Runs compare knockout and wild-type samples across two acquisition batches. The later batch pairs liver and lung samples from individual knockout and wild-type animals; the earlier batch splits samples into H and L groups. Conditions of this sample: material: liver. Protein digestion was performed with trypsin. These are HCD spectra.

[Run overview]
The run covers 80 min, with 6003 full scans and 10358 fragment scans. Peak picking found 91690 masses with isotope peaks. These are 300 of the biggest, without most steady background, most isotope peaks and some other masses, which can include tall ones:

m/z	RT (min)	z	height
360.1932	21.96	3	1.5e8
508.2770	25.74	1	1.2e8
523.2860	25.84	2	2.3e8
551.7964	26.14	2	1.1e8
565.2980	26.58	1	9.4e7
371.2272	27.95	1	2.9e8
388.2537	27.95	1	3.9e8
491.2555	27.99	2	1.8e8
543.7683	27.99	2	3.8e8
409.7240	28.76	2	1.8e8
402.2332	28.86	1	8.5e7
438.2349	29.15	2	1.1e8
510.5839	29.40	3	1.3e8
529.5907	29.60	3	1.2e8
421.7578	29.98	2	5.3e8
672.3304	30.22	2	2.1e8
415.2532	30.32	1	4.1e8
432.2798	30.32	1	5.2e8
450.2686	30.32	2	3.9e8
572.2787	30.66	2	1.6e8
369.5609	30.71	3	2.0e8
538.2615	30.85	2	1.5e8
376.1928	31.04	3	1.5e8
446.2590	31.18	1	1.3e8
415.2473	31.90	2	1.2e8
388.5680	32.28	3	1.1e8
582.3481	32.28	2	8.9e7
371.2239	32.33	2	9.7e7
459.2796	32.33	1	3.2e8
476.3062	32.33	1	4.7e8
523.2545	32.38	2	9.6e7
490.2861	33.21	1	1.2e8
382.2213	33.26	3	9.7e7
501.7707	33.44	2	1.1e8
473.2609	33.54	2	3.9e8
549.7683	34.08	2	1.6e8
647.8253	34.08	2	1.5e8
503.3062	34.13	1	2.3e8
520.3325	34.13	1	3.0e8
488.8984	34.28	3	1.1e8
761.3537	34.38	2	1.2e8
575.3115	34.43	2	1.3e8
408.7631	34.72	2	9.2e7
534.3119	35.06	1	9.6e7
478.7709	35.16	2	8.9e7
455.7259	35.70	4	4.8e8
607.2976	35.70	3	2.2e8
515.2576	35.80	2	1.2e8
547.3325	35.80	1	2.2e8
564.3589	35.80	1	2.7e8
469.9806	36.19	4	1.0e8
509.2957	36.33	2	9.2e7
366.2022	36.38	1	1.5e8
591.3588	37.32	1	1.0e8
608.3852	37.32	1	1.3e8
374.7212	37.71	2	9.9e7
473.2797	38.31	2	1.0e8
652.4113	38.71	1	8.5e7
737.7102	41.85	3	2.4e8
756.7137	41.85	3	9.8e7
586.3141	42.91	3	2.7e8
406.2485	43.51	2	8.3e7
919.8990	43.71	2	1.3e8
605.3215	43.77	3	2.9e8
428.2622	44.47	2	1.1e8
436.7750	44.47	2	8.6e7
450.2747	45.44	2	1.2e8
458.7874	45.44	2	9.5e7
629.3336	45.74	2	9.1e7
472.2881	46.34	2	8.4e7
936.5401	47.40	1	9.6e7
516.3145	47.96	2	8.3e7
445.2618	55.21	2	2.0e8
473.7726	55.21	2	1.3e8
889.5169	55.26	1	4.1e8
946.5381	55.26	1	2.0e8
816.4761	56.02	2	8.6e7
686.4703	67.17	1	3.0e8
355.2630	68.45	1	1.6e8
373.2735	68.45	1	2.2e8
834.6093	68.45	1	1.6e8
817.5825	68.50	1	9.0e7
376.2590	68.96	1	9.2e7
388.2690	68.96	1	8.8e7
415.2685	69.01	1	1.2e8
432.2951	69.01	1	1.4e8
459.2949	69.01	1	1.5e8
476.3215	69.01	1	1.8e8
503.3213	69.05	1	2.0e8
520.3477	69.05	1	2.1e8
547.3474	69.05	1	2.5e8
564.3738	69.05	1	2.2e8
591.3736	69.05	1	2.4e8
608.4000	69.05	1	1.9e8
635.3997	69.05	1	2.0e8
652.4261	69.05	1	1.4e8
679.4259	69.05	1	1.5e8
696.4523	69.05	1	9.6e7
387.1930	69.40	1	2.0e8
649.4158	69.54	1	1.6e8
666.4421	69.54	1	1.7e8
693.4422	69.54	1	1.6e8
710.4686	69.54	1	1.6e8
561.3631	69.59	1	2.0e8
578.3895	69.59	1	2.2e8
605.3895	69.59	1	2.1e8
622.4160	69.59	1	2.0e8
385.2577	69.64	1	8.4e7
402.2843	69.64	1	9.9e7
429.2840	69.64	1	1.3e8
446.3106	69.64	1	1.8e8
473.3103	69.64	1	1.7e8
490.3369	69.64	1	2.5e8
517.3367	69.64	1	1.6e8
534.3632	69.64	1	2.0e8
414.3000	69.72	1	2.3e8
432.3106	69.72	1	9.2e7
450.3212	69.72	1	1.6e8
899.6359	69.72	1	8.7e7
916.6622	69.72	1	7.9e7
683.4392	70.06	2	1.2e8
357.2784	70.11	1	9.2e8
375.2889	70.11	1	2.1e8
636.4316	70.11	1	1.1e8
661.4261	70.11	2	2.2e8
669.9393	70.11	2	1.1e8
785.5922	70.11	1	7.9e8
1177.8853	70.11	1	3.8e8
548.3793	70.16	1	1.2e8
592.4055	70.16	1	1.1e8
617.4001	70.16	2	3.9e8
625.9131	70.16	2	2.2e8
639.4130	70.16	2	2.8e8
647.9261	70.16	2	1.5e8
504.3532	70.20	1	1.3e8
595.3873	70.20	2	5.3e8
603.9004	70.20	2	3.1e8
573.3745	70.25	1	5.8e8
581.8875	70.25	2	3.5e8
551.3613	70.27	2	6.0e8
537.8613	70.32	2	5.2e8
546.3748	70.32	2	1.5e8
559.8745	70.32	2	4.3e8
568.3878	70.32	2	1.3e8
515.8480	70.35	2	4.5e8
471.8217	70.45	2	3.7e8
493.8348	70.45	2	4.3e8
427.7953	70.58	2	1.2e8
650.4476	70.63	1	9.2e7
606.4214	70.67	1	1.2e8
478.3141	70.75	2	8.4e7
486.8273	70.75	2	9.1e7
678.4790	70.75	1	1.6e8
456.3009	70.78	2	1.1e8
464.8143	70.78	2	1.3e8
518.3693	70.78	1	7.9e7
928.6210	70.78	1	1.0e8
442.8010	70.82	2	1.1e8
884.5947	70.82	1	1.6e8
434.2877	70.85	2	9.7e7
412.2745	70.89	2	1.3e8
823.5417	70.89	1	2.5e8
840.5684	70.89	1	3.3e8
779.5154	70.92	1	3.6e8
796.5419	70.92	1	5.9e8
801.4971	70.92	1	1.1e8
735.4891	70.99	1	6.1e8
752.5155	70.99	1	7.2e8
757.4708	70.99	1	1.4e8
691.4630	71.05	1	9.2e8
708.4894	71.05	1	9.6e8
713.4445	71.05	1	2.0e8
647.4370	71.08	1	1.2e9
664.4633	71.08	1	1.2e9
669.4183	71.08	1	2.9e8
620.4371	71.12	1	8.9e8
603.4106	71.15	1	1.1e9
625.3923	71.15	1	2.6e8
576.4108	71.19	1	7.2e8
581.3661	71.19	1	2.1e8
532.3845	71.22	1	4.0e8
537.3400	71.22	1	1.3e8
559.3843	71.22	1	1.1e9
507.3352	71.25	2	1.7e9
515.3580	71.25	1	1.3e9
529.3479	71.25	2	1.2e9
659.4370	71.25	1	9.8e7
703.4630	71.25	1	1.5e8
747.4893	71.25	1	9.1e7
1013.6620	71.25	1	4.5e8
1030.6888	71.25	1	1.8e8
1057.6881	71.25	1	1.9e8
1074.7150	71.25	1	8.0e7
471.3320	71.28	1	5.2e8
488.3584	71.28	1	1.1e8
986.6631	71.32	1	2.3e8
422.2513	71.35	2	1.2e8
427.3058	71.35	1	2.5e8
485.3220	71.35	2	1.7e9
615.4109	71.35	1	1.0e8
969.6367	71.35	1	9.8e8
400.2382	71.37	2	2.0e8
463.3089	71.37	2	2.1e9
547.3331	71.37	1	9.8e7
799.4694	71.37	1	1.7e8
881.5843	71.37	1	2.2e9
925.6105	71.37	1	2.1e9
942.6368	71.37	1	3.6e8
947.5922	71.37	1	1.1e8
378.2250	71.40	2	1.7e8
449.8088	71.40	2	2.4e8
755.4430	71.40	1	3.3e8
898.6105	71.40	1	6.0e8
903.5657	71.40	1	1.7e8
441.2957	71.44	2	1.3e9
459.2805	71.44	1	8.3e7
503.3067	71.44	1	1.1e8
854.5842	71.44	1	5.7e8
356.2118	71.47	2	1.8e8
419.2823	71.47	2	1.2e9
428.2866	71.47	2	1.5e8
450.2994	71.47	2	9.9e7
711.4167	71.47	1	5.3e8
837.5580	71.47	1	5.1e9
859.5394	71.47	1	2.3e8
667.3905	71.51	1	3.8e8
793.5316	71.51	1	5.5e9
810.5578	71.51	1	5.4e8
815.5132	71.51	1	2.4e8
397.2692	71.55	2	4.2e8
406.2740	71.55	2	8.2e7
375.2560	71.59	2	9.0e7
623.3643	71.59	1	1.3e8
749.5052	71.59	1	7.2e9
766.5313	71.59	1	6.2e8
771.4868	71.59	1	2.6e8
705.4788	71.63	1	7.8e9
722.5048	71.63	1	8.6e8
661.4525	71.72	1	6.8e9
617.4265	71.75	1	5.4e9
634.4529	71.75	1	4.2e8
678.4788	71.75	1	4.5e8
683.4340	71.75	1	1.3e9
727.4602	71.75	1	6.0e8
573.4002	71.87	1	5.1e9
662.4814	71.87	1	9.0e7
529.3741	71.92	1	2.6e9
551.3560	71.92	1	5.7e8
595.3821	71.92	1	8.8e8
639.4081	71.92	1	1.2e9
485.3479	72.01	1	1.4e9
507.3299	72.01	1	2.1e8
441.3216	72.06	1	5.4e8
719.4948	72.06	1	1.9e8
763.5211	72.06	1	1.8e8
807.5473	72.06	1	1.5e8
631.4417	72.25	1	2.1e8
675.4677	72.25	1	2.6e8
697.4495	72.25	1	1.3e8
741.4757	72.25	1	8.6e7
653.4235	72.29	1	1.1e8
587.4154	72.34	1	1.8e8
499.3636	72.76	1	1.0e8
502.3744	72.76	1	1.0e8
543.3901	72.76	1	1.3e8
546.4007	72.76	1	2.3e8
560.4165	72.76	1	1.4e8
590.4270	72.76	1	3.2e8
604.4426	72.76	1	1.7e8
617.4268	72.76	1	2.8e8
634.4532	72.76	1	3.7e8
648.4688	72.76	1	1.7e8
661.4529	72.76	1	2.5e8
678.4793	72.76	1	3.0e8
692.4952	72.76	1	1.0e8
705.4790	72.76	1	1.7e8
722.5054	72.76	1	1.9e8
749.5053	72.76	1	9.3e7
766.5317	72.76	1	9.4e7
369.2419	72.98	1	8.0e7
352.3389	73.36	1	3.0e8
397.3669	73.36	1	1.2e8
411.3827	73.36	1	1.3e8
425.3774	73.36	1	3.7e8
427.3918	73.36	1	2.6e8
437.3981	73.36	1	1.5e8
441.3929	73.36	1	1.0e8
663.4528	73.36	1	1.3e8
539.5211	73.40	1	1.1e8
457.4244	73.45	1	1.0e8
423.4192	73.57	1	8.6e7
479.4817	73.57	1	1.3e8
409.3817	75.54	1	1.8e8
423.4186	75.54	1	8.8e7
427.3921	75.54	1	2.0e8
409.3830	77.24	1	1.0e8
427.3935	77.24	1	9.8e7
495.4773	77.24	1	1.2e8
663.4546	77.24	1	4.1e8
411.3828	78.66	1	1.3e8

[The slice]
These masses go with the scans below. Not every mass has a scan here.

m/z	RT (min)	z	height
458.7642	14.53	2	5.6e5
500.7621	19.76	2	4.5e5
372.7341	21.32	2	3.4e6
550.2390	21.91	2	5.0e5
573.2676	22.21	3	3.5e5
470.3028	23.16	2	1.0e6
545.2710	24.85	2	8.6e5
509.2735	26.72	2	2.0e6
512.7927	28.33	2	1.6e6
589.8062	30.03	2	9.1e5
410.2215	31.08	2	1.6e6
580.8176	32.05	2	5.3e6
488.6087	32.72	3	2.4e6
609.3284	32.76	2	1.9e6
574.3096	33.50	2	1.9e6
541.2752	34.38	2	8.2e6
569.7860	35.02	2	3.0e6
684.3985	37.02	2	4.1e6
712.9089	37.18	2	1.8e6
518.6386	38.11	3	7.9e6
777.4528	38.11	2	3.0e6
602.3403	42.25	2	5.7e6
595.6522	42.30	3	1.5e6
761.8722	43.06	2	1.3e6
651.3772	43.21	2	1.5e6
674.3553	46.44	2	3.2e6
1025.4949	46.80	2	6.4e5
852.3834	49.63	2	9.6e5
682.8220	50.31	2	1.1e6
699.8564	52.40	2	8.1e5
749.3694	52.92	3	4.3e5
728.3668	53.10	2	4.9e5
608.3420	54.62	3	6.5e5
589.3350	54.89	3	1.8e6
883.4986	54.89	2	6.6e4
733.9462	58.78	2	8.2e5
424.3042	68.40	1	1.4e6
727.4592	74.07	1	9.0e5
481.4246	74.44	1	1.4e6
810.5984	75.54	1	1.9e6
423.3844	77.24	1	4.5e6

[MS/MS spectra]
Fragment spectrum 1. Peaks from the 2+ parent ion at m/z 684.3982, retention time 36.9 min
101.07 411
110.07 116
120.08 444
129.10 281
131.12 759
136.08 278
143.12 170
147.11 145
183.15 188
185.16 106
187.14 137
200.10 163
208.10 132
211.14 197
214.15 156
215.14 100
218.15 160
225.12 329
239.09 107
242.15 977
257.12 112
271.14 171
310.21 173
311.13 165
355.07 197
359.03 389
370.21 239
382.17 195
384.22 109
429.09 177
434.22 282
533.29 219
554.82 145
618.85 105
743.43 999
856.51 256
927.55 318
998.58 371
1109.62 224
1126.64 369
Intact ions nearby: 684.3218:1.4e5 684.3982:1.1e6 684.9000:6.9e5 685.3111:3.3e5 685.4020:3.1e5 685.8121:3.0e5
Annotation: 743.43 is y7; 242.15 is b2; 101.07 is imm(Q); 998.58 is y10; 1126.64 is y11; 225.12 is b2-NH3; 927.55 is y9; 434.22 is y4; 129.10 is y1-H2O; 856.51 is y8; 370.21 is b3; 1109.62 is y11-NH3; 533.29 is y5; 211.14 is int LP; 183.15 is int LP-CO; 310.21 is int PIV; 271.14 is int QAA; 200.10 is int QA; 218.15 is y2; 214.15 is a2; 554.82 is y11-H2O++; 147.11 is y1; 257.12 is int QQ; 384.22 is int QAAL; 618.85 is y12-H2O++
Plausible peptides:
* LQQAALPIVSEAK 99%

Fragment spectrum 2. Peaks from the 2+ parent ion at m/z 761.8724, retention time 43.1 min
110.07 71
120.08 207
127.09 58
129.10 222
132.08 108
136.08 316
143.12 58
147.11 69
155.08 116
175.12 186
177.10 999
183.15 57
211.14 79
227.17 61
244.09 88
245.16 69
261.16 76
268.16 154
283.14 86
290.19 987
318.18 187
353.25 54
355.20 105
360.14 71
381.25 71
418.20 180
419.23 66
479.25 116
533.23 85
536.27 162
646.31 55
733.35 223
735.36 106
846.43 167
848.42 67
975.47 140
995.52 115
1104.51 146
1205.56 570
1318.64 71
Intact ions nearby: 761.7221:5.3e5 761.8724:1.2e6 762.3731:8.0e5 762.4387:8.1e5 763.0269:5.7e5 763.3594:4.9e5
Annotation: 177.10 is a1; 290.19 is a2; 1205.56 is y10; 733.35 is y6; 120.08 is imm(F); 318.18 is b2; 175.12 is y1; 418.20 is y3; 846.43 is y7; 1104.51 is y9; 975.47 is y8; 244.09 is int DQ; 533.23 is y4; 360.14 is int TEE; 1318.64 is y11; 419.23 is b3; 646.31 is y5
Plausible peptides:
* (cam)-FLTEELSLDQDR 85%

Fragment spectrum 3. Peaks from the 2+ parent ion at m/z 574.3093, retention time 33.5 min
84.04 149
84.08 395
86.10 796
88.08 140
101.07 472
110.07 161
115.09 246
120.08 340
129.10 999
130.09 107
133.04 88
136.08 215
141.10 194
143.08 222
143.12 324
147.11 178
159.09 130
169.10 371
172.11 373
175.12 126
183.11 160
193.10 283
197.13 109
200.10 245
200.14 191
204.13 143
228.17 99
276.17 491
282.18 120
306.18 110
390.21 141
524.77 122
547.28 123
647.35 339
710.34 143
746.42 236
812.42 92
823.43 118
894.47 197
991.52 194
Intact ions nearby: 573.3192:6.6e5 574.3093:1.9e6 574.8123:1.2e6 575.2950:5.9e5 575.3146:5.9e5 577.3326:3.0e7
Annotation: 129.10 is a1; 86.10 is imm(L/I); 276.17 is y2; 136.08 is imm(Y); 894.47 is y8; 991.52 is y9; 710.34 is y6; 175.12 is y1; 547.28 is y5; 282.18 is int PAI; 823.43 is y7
Plausible peptides:
* (cam)-VPAIYGVDTR 70%

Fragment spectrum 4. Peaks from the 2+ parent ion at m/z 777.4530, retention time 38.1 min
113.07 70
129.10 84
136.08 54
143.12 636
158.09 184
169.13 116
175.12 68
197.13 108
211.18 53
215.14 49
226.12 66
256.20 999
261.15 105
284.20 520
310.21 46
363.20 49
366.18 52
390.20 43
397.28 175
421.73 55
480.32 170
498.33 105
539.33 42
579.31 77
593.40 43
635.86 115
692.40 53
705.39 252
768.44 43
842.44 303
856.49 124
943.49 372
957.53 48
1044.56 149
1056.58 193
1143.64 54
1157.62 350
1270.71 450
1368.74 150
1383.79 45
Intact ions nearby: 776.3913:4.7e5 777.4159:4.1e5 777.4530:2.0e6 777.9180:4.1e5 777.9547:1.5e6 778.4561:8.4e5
Annotation: 256.20 is a2; 143.12 is a1; 284.20 is b2; 1270.71 is y12; 943.49 is y9; 1157.62 is y11; 842.44 is y8; 705.39 is y7; 1056.58 is y10; 158.09 is y1-NH3; 397.28 is b3; 480.32 is b4-H2O; 635.86 is y12++; 197.13 is int LT-H2O; 498.33 is b4; 579.31 is y11++; 175.12 is y1; 421.73 is y8++; 692.40 is y13++; 363.20 is y3; 215.14 is int LT; 1383.79 is y13; 593.40 is b5-H2O; 768.44 is precursor-H2O++
Plausible peptides:
* (cam)-LILTLTHGSVVSTR 85%

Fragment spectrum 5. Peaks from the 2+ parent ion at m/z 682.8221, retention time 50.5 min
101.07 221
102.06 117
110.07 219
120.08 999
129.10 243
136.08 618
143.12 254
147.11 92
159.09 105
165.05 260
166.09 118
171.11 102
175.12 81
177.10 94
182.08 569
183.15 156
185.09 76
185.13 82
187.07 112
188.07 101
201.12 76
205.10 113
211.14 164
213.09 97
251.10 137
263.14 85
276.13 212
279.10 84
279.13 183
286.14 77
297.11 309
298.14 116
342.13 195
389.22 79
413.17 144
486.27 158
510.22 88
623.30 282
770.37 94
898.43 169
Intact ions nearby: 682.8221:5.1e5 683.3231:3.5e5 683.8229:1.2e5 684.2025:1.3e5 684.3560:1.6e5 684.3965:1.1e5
Annotation: 120.08 is imm(F); 136.08 is imm(Y); 182.08 is y1; 297.11 is y2; 623.30 is b6; 143.12 is int VA-CO; 101.07 is imm(Q); 276.13 is int FQ; 342.13 is b3; 898.43 is b8; 211.14 is int PI; 486.27 is int PIFQ; 183.15 is int PI-CO; 413.17 is b4; 102.06 is imm(E); 298.14 is int PEA; 187.07 is int AD; 171.11 is int VA; 213.09 is b2; 770.37 is b7; 510.22 is b5; 279.10 is y2-H2O; 389.22 is int IFQ; 286.14 is int VAD; 185.09 is a2
Plausible peptides:
* DPEAPIFQVADY 99%

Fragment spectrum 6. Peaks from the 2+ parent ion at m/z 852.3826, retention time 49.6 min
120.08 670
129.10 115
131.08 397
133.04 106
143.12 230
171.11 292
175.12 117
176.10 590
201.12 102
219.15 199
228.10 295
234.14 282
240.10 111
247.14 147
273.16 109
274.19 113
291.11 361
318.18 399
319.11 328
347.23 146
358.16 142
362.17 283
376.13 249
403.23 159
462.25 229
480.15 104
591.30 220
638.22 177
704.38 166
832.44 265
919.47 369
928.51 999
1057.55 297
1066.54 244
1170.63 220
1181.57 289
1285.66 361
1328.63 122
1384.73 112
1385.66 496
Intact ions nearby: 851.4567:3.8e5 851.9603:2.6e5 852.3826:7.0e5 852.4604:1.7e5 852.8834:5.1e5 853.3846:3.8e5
Annotation: 120.08 is imm(F); 1385.66 is y13; 131.08 is a1; 919.47 is y9; 291.11 is a2; 319.11 is b2; 1181.57 is y11; 234.14 is y2; 832.44 is y8; 376.13 is b3; 1066.54 is y10; 462.25 is y4; 591.30 is y5; 638.22 is b5; 704.38 is y6; 347.23 is y3; 358.16 is int LED; 1328.63 is y12; 129.10 is y1-H2O; 133.04 is imm(C(cam)); 480.15 is int C(cam)GFD; 201.12 is int IS
Plausible peptides:
* (cam)-TC(cam)GFDFSGALEDISK 80%

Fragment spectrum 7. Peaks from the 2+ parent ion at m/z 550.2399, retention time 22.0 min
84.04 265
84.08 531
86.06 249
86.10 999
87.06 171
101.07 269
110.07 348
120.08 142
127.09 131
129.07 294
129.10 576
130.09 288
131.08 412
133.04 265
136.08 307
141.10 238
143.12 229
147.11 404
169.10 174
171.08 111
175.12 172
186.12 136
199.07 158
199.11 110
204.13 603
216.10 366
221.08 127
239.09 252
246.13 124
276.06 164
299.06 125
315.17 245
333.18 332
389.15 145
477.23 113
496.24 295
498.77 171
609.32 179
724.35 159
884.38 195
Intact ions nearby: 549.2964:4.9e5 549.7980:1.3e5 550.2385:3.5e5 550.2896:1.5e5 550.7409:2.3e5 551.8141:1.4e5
Annotation: 86.10 is imm(L/I); 129.10 is y1-H2O; 84.08 is imm(K-NH3); 147.11 is y1; 216.10 is b2; 333.18 is y2; 136.08 is imm(Y); 496.24 is y3; 130.09 is y1-NH3; 133.04 is imm(C(cam)); 315.17 is y2-H2O; 884.38 is y6; 609.32 is y4; 87.06 is imm(N); 724.35 is y5; 199.07 is b2-NH3; 389.15 is int C(cam)DL
Plausible peptides:
* TNC(cam)DLYE(cam)K 75%

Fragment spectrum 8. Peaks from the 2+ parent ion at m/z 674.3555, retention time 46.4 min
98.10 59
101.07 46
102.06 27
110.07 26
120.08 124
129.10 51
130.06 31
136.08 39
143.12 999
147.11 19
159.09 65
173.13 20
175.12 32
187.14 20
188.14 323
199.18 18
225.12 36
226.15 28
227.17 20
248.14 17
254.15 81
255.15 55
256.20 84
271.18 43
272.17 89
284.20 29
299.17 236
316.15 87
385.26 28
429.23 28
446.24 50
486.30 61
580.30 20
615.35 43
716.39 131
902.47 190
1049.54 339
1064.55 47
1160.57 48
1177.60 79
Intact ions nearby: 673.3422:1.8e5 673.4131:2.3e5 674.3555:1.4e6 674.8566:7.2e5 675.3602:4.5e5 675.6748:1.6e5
Annotation: 143.12 is a1; 1049.54 is y8; 299.17 is b2; 902.47 is y7; 716.39 is y6; 120.08 is imm(F); 272.17 is y2; 1177.60 is y9; 159.09 is imm(W); 486.30 is y4; 255.15 is y2-NH3; 446.24 is b3; 1160.57 is y9-NH3; 101.07 is imm(Q); 615.35 is y5; 271.18 is a2; 175.12 is y1; 385.26 is y3; 102.06 is imm(E); 580.30 is y9-H2O++
Plausible peptides:
* (cam)-LQFWTETLPR 85%

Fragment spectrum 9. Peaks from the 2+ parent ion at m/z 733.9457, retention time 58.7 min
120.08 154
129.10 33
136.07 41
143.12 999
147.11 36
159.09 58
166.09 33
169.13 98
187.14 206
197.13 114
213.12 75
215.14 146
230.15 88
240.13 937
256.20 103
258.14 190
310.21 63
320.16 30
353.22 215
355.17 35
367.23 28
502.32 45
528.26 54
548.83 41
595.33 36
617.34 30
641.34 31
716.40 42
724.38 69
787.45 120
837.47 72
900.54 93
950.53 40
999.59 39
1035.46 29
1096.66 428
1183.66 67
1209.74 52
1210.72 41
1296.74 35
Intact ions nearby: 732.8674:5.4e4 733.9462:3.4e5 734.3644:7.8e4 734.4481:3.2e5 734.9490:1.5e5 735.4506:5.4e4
Annotation: 143.12 is a1; 240.13 is b2-H2O; 1096.66 is y10; 353.22 is b3-H2O; 258.14 is b2; 787.45 is y7; 197.13 is int PV; 169.13 is int PV-CO; 900.54 is y8; 230.15 is a2; 310.21 is int LPV; 1209.74 is y11; 502.32 is y4; 548.83 is y10++; 999.59 is y9; 147.11 is y1; 129.10 is y1-H2O; 617.34 is y5; 367.23 is int PVIG
Plausible peptides:
* (cam)-ISLPVIGLDELLK 55%
* (cam)-ISLPVIGLDEILK 15%

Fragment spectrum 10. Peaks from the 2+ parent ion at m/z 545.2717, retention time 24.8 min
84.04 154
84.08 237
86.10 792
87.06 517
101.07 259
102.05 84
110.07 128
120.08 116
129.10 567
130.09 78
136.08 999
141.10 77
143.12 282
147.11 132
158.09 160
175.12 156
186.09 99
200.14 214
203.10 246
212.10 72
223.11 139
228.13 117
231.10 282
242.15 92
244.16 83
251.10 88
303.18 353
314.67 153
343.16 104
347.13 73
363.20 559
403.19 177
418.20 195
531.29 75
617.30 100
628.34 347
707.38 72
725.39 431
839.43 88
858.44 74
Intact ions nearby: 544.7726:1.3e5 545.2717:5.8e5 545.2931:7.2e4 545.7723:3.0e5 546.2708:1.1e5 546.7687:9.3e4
Annotation: no assignments
Plausible peptides: no confident match

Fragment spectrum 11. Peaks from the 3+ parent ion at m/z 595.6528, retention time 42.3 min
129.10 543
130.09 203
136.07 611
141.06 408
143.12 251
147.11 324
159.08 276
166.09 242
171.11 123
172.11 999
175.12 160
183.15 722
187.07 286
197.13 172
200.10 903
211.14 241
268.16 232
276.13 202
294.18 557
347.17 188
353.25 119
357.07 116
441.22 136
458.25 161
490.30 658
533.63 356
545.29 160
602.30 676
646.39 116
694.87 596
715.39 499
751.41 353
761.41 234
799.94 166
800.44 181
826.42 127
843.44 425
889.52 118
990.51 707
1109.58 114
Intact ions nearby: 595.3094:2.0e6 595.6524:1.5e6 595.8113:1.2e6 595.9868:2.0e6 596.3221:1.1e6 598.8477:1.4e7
Annotation: 490.30 is y4; 694.87 is y13++; 294.18 is y2; 129.10 is y1-H2O; 533.63 is y15+++; 751.41 is y14++; 147.11 is y1; 187.07 is b2; 159.08 is a2; 761.41 is y7; 268.16 is int PLG; 130.09 is y1-NH3; 800.44 is y15++ M+1; 197.13 is y3++; 799.94 is y15++; 646.39 is y6
Plausible peptides:
* ADPLGLEAEKDGVPVFK 99%
Probable second peptide in the scan: QAFQIGSPWR [z=2] - 175.12 is y1; 200.10 is b2; 347.17 is b3; 458.25 is y3; 602.30 is y5; 715.39 is y6; 843.44 is y7; 990.51 is y8

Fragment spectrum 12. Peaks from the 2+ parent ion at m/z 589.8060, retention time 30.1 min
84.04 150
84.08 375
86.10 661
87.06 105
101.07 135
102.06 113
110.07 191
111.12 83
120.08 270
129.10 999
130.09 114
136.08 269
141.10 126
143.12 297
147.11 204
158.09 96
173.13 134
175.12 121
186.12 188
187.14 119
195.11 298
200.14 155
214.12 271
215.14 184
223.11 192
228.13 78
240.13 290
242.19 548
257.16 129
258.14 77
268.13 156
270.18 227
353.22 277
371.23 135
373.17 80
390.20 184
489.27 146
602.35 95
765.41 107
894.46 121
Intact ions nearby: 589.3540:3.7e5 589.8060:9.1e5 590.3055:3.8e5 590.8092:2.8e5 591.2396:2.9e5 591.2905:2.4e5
Annotation: 129.10 is y1-H2O; 86.10 is imm(L/I); 84.08 is imm(K-NH3); 136.08 is imm(Y); 147.11 is y1; 390.20 is y3; 268.13 is b2-NH3; 84.04 is imm(E-H2O); 489.27 is y4; 101.07 is imm(Q); 257.16 is a2; 894.46 is y7; 130.09 is y1-NH3; 102.06 is imm(E); 765.41 is y6; 87.06 is imm(N); 158.09 is a1; 602.35 is y5; 373.17 is y3-NH3; 258.14 is y2-H2O
Plausible peptides:
* (cam)-QVEYLVNEK 65%

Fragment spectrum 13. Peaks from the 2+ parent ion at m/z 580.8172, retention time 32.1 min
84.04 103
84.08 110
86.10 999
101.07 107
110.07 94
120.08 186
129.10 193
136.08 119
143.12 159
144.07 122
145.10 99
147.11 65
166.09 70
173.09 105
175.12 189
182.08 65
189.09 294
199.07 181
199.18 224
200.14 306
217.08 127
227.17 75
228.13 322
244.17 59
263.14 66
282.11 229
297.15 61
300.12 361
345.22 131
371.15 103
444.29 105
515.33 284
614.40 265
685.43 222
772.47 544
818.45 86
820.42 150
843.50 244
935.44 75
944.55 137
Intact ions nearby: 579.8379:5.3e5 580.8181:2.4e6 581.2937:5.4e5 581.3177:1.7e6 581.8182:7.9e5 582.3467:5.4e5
Annotation: 86.10 is imm(L/I); 772.47 is y8; 300.12 is b3-H2O; 228.13 is int AVG; 189.09 is a2; 515.33 is y5; 614.40 is y6; 843.50 is y9; 685.43 is y7; 175.12 is y1; 199.07 is b2-H2O; 944.55 is y10; 345.22 is y3; 217.08 is b2; 173.09 is int TA; 444.29 is y4; 371.15 is b4-H2O; 145.10 is int TA-CO
Plausible peptides:
* DTTASAVAVGLR 99%

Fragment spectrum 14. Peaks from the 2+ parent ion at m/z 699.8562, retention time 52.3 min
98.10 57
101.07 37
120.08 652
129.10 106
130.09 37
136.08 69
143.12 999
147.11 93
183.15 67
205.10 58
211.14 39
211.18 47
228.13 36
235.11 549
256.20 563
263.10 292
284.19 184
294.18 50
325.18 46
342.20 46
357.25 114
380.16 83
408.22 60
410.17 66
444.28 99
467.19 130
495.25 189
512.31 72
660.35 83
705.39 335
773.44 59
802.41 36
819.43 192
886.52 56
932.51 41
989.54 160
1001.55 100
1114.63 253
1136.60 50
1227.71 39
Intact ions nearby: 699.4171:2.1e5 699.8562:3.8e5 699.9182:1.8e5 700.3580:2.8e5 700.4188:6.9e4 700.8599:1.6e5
Annotation: 120.08 is imm(F); 235.11 is a2; 705.39 is y6; 263.10 is b2; 819.43 is y7; 495.25 is y4; 989.54 is y9; 467.19 is b4; 129.10 is y1-H2O; 147.11 is y1; 183.15 is int PI-CO; 410.17 is b3; 408.22 is y3; 205.10 is int FG; 294.18 is y2; 1136.60 is y10; 325.18 is int INP; 932.51 is y8; 211.14 is int PI; 130.09 is y1-NH3; 228.13 is int IN; 802.41 is y7-NH3
Plausible peptides:
* DFFGINPISNFK 99%

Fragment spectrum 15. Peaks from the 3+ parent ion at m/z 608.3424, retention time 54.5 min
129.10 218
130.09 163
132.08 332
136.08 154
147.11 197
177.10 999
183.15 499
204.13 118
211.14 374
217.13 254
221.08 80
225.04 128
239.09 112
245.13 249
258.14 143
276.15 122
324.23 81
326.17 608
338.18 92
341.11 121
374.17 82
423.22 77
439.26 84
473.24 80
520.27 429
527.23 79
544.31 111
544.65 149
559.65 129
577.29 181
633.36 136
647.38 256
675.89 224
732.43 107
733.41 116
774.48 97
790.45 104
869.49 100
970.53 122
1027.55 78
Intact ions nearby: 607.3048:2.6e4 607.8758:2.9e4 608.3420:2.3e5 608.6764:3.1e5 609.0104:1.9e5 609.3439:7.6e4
Annotation: 326.17 is int PLD; 520.27 is y4; 217.13 is a2; 245.13 is b2; 675.89 is y11++; 129.10 is y1-H2O; 147.11 is y1; 130.09 is y1-NH3; 258.14 is y2-H2O; 633.36 is y5; 276.15 is y2; 732.43 is y6; 439.26 is int LDPL; 374.17 is int PFE; 324.23 is int PLI; 473.24 is b4; 1027.55 is y8; 423.22 is y3
Plausible peptides:
* FPLDPLITH(cam)VLPFEK 35%
* FPLD(cam)PLITHVLPFEK 20%
* (cam)-FPLDPLITHVLPFEK 10%

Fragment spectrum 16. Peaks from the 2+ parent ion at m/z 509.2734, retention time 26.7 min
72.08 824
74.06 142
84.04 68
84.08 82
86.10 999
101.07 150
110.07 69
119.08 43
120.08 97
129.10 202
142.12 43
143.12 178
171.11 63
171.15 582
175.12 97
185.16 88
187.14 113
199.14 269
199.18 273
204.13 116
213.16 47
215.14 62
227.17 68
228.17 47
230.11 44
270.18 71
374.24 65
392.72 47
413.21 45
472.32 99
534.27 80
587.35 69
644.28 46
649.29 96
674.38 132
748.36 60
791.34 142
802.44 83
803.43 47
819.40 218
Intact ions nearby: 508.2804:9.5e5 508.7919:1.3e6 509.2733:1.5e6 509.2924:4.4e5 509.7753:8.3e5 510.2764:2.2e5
Annotation: no assignments
Plausible peptides: none found

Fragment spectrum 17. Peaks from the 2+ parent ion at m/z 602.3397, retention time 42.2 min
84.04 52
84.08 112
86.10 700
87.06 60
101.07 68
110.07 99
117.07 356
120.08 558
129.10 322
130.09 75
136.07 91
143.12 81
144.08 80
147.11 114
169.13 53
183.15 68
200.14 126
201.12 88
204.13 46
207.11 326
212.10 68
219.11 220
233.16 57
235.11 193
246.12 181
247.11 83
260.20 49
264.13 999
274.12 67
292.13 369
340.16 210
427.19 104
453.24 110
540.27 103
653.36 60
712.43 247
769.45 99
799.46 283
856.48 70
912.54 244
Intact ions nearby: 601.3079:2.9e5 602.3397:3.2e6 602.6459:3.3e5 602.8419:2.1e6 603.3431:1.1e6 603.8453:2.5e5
Annotation: 264.13 is a2; 86.10 is imm(L/I); 120.08 is imm(F); 292.13 is b2; 117.07 is a1; 129.10 is y1-H2O; 799.46 is y7; 712.43 is y6; 912.54 is y8; 340.16 is int PNQ; 147.11 is y1; 84.08 is imm(K-NH3); 453.24 is int PNQI; 427.19 is int SPNQ; 201.12 is int LS; 130.09 is y1-NH3; 101.07 is imm(Q); 212.10 is int PN; 274.12 is b2-H2O; 87.06 is imm(N); 84.04 is imm(Q-NH3); 260.20 is y2
Plausible peptides:
* (cam)-SFLSPNQILK 65%

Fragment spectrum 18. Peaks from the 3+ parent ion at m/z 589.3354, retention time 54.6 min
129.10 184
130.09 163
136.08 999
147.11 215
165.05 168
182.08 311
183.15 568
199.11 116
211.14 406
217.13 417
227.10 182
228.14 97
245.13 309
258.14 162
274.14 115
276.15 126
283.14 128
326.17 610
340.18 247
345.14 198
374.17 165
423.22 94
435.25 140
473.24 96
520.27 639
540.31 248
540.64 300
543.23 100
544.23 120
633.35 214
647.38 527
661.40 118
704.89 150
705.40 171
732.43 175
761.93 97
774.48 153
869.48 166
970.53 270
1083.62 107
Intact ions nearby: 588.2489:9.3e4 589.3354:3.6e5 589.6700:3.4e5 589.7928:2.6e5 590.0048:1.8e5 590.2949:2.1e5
Annotation: 520.27 is y4; 326.17 is int PLD; 183.15 is int PL-CO; 647.38 is y11++; 217.13 is a2; 211.14 is int PL; 245.13 is b2; 540.64 is y14+++ M+1; 970.53 is y8; 540.31 is y14+++; 147.11 is y1; 633.35 is y5; 129.10 is y1-H2O; 732.43 is y6; 705.40 is y12++ M+1; 869.48 is y7; 374.17 is int PFE; 130.09 is y1-NH3; 258.14 is y2-H2O; 704.89 is y12++; 435.25 is y7++; 276.15 is y2; 661.40 is int PLITHV; 1083.62 is y9; 473.24 is b4; 423.22 is y3
Plausible peptides:
* FPLDPLITHVLPFEK 99%

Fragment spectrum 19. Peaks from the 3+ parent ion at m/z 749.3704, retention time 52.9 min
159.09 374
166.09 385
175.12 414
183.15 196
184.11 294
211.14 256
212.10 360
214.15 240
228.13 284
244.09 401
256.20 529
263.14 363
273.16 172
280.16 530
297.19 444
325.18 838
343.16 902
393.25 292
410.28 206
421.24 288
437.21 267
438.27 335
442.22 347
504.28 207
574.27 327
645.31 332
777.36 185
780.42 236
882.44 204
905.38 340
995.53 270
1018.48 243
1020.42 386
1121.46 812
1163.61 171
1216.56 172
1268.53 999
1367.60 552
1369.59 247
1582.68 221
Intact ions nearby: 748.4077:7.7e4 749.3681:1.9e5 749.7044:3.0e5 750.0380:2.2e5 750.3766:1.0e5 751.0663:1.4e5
Annotation: 1268.53 is y10; 343.16 is int VQD; 325.18 is b3; 1121.46 is y9; 1367.60 is y11; 297.19 is a3; 175.12 is y1; 244.09 is int QD; 1020.42 is y8; 212.10 is b2; 442.22 is int VQDV; 905.38 is y7; 438.27 is b4; 645.31 is y5; 574.27 is y4; 184.11 is a2; 228.13 is int VQ; 437.21 is y3; 211.14 is int PL; 780.42 is b7; 410.28 is a4; 183.15 is int PL-CO
Plausible peptides:
* (cam)-GPLLVQDVVFTDEMAHFDR 70%

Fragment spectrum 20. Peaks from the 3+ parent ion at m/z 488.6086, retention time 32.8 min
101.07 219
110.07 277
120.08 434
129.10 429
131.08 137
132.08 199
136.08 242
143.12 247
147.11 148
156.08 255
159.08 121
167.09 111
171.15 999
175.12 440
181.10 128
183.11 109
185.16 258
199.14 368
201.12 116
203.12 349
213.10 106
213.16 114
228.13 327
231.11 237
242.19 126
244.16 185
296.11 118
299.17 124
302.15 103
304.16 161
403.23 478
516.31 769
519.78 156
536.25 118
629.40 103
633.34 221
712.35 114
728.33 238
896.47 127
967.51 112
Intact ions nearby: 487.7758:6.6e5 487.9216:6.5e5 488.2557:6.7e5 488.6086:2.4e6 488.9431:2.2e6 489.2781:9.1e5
Annotation: 171.15 is a2; 199.14 is b2; 228.13 is int VAG; 110.07 is imm(H); 156.08 is y1; 136.08 is imm(Y); 633.34 is y12++; 519.78 is y9++; 896.47 is y7; 242.19 is a3; 299.17 is int AGVA; 712.35 is y5; 967.51 is y8
Plausible peptides:
* VVAGVAAALAH(cam)KYH 20%
* VVAGVAAALAHKYH(cam) 15%

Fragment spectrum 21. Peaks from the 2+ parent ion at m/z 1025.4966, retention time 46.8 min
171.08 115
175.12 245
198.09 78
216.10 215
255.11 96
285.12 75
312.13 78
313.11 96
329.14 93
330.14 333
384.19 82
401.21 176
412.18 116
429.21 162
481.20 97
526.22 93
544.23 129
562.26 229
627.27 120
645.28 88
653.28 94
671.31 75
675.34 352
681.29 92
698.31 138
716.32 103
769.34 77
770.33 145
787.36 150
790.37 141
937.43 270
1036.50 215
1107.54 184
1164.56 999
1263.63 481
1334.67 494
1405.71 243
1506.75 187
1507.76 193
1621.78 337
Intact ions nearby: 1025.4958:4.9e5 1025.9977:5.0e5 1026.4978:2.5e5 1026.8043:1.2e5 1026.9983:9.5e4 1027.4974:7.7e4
Annotation: 1164.56 is y11; 1334.67 is y13; 1263.63 is y12; 675.34 is y6; 1621.78 is y16; 330.14 is b4; 937.43 is y8; 175.12 is y1; 1405.71 is y14; 562.26 is y5; 1036.50 is y9; 216.10 is b2; 1507.76 is y15 M+1; 1506.75 is y15; 1107.54 is y10; 401.21 is a5; 429.21 is b5; 787.36 is b9; 790.37 is y7; 698.31 is b8-H2O; 544.23 is b6; 627.27 is b7-H2O; 716.32 is b8; 255.11 is b3-H2O; 526.22 is b6-H2O; 329.14 is int GGVD; 645.28 is b7; 312.13 is b4-H2O; 198.09 is b2-H2O; 769.34 is b9-H2O
Plausible peptides:
* (cam)-GTGGVDTAAVGAVFDISNADR 35%

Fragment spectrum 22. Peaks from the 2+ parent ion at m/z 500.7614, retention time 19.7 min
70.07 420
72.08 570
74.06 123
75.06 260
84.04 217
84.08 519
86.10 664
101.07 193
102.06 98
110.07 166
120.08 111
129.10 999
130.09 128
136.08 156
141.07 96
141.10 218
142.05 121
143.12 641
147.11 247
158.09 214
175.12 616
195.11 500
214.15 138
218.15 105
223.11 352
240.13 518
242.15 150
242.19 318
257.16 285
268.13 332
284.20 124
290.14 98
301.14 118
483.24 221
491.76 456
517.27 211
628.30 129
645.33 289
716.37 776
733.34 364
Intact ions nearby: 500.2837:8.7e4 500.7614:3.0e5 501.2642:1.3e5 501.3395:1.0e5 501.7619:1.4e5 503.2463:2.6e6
Annotation: 716.37 is y6; 86.10 is imm(L/I); 175.12 is y1; 72.08 is imm(V); 491.76 is precursor-H2O++; 268.13 is b2-NH3; 645.33 is y5; 257.16 is a2; 84.04 is imm(Q-NH3); 158.09 is a1; 517.27 is y4; 101.07 is imm(Q); 628.30 is y5-NH3; 290.14 is y2
Plausible peptides:
* (cam)-QVAQNLDR 50%

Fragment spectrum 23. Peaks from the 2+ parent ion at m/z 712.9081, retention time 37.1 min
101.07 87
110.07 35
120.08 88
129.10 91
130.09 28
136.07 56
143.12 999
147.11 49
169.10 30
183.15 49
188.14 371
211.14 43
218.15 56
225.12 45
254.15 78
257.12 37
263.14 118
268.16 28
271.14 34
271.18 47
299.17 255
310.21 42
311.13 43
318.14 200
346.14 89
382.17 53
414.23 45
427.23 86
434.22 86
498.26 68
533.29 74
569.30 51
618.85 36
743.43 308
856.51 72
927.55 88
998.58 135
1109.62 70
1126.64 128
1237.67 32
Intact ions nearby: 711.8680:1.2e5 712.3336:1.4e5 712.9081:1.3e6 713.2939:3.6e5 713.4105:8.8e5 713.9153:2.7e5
Against scan 1, the neutral mass is about 57.02 Da heavier. Shared peaks include that scan's y2, y4, y5, y7, y8, y9, y10 and y11. Moved by the same mass: scan 1's b2 to 299.17, b3 to 427.23.
Annotation: 143.12 is a1; 743.43 is y7; 299.17 is b2; 998.58 is y10; 1126.64 is y11; 129.10 is y1-H2O; 927.55 is y9; 101.07 is imm(Q); 427.23 is b3; 434.22 is y4; 533.29 is y5; 856.51 is y8; 1109.62 is y11-NH3; 498.26 is b4; 218.15 is y2; 569.30 is b5; 183.15 is int LP-CO; 147.11 is y1; 271.18 is a2; 211.14 is int LP; 310.21 is int PIV; 257.12 is int QQ; 618.85 is y12-H2O++; 271.14 is int QAA; 1237.67 is y12-NH3; 130.09 is y1-NH3
Plausible peptides:
* (cam)-LQQAALPIVSEAK 70%

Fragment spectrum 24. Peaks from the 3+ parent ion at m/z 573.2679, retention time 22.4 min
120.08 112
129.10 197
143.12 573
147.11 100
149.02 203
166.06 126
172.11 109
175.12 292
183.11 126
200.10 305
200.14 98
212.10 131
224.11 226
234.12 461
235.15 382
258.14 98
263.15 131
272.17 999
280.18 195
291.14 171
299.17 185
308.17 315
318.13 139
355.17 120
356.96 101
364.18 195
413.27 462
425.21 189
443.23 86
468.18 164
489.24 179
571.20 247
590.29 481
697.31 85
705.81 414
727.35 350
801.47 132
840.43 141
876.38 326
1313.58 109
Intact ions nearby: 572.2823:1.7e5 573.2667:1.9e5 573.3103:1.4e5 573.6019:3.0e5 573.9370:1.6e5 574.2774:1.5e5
Annotation: 143.12 is a1; 590.29 is y5; 705.81 is y12++; 727.35 is y6; 308.17 is b2; 175.12 is y1; 571.20 is int PNDED; 280.18 is a2; 364.18 is y6++; 489.24 is y4; 840.43 is y7; 355.17 is y6-H2O++; 1313.58 is y11; 697.31 is y12-NH3++
Plausible peptides:
* (cam)-LHPNDEDIHTANER 35%
* LH(cam)PNDEDIHTANER 35%

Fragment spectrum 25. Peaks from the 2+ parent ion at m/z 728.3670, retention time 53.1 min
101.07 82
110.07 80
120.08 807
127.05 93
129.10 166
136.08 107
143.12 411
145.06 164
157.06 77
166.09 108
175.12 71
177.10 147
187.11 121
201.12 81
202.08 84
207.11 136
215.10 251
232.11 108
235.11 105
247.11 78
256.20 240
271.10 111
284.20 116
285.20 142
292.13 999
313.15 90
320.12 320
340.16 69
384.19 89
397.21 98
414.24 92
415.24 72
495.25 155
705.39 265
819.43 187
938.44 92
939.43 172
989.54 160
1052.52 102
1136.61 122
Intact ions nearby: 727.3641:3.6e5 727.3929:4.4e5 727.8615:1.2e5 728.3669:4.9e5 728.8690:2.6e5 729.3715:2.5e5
Annotation: 292.13 is a2; 120.08 is imm(F); 320.12 is b2; 705.39 is y6; 819.43 is y7; 129.10 is y1-H2O; 145.06 is a1; 989.54 is y9; 495.25 is y4; 1136.61 is y10; 202.08 is int SN; 201.12 is int IS
Plausible peptides:
* (cam)-DFFGINPISNFK 35%

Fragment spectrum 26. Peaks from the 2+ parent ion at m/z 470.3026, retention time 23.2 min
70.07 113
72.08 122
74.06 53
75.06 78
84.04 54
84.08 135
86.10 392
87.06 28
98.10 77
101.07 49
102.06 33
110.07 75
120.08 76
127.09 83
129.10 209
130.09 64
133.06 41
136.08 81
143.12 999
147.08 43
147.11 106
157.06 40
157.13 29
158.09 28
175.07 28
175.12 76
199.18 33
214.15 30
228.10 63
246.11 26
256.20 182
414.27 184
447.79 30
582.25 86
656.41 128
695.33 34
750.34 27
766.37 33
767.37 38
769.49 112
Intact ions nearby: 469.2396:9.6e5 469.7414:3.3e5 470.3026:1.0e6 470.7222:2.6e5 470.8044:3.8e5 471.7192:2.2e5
Annotation: 143.12 is a1; 86.10 is imm(L/I); 129.10 is y1-H2O; 414.27 is y4; 256.20 is a2; 84.08 is imm(K-NH3); 656.41 is y6; 70.07 is imm(P); 769.49 is y7; 147.11 is y1; 130.09 is y1-NH3; 87.06 is imm(N)
Plausible peptides:
* (cam)-LLNKPGLK 45%
* (cam)-ILNKPGLK 45%

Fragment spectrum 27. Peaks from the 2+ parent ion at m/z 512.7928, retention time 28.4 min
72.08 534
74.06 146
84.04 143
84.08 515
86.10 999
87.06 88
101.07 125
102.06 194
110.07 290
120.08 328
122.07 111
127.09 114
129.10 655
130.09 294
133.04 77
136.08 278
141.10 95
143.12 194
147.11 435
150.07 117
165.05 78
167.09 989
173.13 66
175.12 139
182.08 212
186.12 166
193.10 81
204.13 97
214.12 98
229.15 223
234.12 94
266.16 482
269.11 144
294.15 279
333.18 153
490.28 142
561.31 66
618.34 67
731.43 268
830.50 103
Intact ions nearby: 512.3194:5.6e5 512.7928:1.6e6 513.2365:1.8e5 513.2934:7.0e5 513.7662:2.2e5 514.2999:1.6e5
Annotation: 86.10 is imm(L/I); 167.09 is a1; 129.10 is y1-H2O; 72.08 is imm(V); 84.08 is imm(K-NH3); 266.16 is a2; 147.11 is y1; 130.09 is y1-NH3; 110.07 is imm(H); 294.15 is b2; 731.43 is y7; 102.06 is imm(E); 333.18 is y3; 74.06 is imm(T); 84.04 is imm(E-H2O); 830.50 is y8; 618.34 is y6; 561.31 is b5-H2O
Plausible peptides:
* (cam)-HVLATLGEK 70%
* H(cam)VLATLGEK 20%

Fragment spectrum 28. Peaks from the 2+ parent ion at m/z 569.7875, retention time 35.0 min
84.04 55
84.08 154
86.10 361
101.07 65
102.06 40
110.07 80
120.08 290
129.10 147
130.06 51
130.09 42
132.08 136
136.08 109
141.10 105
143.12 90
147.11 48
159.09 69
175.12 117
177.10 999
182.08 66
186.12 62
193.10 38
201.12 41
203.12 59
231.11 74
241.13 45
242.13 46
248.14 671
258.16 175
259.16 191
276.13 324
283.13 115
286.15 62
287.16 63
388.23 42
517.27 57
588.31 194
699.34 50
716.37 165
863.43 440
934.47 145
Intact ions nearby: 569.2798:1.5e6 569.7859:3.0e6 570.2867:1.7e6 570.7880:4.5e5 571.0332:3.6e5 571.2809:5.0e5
Annotation: 177.10 is a1; 248.14 is a2; 863.43 is y7; 276.13 is b2; 120.08 is imm(F); 588.31 is y5; 716.37 is y6; 934.47 is y8; 175.12 is y1; 101.07 is imm(Q); 517.27 is y4; 84.04 is imm(E-H2O); 699.34 is y6-NH3; 388.23 is y3; 102.06 is imm(E)
Plausible peptides:
* (cam)-FAFQAEVNR 85%

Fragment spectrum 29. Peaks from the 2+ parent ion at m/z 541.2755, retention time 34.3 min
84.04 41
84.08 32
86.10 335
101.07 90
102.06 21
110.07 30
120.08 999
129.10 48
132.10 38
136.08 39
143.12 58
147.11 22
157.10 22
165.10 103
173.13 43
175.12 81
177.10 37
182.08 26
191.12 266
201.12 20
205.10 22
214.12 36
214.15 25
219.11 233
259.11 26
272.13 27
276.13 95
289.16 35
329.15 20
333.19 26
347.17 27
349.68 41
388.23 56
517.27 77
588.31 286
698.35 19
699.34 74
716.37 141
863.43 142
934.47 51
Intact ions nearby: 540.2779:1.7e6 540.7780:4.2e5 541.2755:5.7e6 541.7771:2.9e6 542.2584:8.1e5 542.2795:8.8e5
Against scan 28, the neutral mass is about 57.02 Da lighter. Recurring here: that scan's y1, y3, y4, y5, y6, y7 and y8. Moved by the same mass: that scan's b2 to 219.11.
Annotation: 120.08 is imm(F); 588.31 is y5; 191.12 is a2; 219.11 is b2; 863.43 is y7; 716.37 is y6; 276.13 is int FQ; 101.07 is imm(Q); 175.12 is y1; 517.27 is y4; 699.34 is y6-NH3; 388.23 is y3; 934.47 is y8; 349.68 is y6-H2O++; 84.04 is imm(E-H2O); 214.12 is int VN; 289.16 is y2; 347.17 is int AFQ; 272.13 is y2-NH3; 102.06 is imm(E); 698.35 is y6-H2O
Plausible peptides:
* FAFQAEVNR 99%

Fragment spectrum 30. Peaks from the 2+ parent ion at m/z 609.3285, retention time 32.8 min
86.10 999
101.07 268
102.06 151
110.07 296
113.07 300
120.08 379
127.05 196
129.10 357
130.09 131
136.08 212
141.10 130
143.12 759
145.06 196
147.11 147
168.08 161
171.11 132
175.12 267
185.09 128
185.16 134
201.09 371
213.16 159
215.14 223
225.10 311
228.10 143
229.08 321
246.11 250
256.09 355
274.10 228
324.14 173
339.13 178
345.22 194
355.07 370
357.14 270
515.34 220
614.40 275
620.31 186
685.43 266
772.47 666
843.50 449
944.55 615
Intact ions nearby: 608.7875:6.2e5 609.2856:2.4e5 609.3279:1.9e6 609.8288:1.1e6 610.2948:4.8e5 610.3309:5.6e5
Against scan 13, this peptide measures about 57.02 Da heavier. The peaks in common include that scan's y1, y3, y6, y7, y8, y9 and y10. Shifted by that mass: that scan's b2 to 274.10.
Annotation: 86.10 is imm(L/I); 143.12 is int AV-CO; 772.47 is y8; 944.55 is y10; 843.50 is y9; 256.09 is b2-H2O; 614.40 is y6; 357.14 is b3-H2O; 175.12 is y1; 685.43 is y7; 246.11 is a2; 274.10 is b2; 145.06 is a1; 345.22 is y3; 171.11 is int AV
Plausible peptides:
* (cam)-DTTASAVAVGLR 65%
* D(cam)TTASAVAVGLR 5%

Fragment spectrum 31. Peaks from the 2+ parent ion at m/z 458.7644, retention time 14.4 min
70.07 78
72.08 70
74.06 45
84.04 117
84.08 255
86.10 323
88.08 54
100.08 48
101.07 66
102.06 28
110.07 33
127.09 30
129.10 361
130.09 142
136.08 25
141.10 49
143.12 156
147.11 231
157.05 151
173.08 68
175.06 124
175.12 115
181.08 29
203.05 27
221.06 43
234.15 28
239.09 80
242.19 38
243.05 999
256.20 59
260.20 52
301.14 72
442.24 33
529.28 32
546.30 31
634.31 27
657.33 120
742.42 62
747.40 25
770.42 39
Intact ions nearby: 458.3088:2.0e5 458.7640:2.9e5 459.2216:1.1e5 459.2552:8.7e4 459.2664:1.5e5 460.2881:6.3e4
Annotation: no assignments
Plausible peptides: unassigned

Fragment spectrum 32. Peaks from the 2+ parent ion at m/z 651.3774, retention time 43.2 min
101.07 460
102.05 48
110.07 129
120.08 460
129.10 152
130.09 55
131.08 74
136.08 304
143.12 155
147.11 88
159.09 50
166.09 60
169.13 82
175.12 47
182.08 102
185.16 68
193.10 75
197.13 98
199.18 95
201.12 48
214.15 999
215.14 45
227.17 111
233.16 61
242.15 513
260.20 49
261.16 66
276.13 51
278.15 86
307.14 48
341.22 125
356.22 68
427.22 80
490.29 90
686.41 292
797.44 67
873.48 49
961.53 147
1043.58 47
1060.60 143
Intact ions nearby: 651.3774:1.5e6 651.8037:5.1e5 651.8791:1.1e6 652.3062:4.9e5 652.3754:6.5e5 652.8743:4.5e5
Annotation: 214.15 is a2; 242.15 is b2; 120.08 is imm(F); 101.07 is a1; 686.41 is y6; 129.10 is y1-H2O; 961.53 is y8; 1060.60 is y9; 341.22 is b3; 197.13 is int PV; 490.29 is y4; 147.11 is y1; 169.13 is int PV-CO; 427.22 is int PVTE; 797.44 is y7-NH3; 130.09 is y1-NH3; 276.13 is int FQ; 260.20 is y2; 102.05 is imm(E); 201.12 is int VT; 1043.58 is y9-NH3
Plausible peptides:
* (cam)-ALVFQPVTELK 65%

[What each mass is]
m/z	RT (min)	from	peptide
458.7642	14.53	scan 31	no label
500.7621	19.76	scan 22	(cam)-QVAQNLDR (uncertain)
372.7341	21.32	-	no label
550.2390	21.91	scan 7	TNC(cam)DLYE(cam)K (uncertain)
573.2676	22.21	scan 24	(cam)-LHPNDEDIHTANER (only a guess)
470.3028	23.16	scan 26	(cam)-LLNKPGLK (I or L uncertain)
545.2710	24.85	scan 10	no label
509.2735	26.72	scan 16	no label
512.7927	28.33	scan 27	(cam)-HVLATLGEK (site uncertain)
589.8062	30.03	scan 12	(cam)-QVEYLVNEK (uncertain)
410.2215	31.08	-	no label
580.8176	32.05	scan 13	DTTASAVAVGLR
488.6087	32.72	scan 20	VVAGVAAALAH(cam)KYH (only a guess)
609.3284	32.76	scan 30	(cam)-DTTASAVAVGLR (uncertain)
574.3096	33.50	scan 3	(cam)-VPAIYGVDTR (uncertain)
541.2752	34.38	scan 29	FAFQAEVNR
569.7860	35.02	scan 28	(cam)-FAFQAEVNR
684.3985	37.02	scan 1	LQQAALPIVSEAK
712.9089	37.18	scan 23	(cam)-LQQAALPIVSEAK (uncertain)
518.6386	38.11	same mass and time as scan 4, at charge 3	(cam)-LILTLTHGSVVSTR
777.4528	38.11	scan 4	(cam)-LILTLTHGSVVSTR
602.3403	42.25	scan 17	(cam)-SFLSPNQILK (uncertain)
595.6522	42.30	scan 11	ADPLGLEAEKDGVPVFK
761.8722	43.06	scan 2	(cam)-FLTEELSLDQDR
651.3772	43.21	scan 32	(cam)-ALVFQPVTELK (uncertain)
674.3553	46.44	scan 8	(cam)-LQFWTETLPR
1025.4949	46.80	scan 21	(cam)-GTGGVDTAAVGAVFDISNADR (only a guess)
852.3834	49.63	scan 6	(cam)-TC(cam)GFDFSGALEDISK (uncertain)
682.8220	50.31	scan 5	DPEAPIFQVADY
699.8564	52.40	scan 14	DFFGINPISNFK
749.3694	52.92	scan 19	(cam)-GPLLVQDVVFTDEMAHFDR (uncertain)
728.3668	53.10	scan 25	(cam)-DFFGINPISNFK (only a guess)
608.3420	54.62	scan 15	FPLDPLITH(cam)VLPFEK (only a guess)
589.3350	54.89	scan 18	FPLDPLITHVLPFEK
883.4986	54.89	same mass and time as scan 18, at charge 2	FPLDPLITHVLPFEK
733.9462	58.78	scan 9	(cam)-ISLPVIGLDELLK (uncertain)
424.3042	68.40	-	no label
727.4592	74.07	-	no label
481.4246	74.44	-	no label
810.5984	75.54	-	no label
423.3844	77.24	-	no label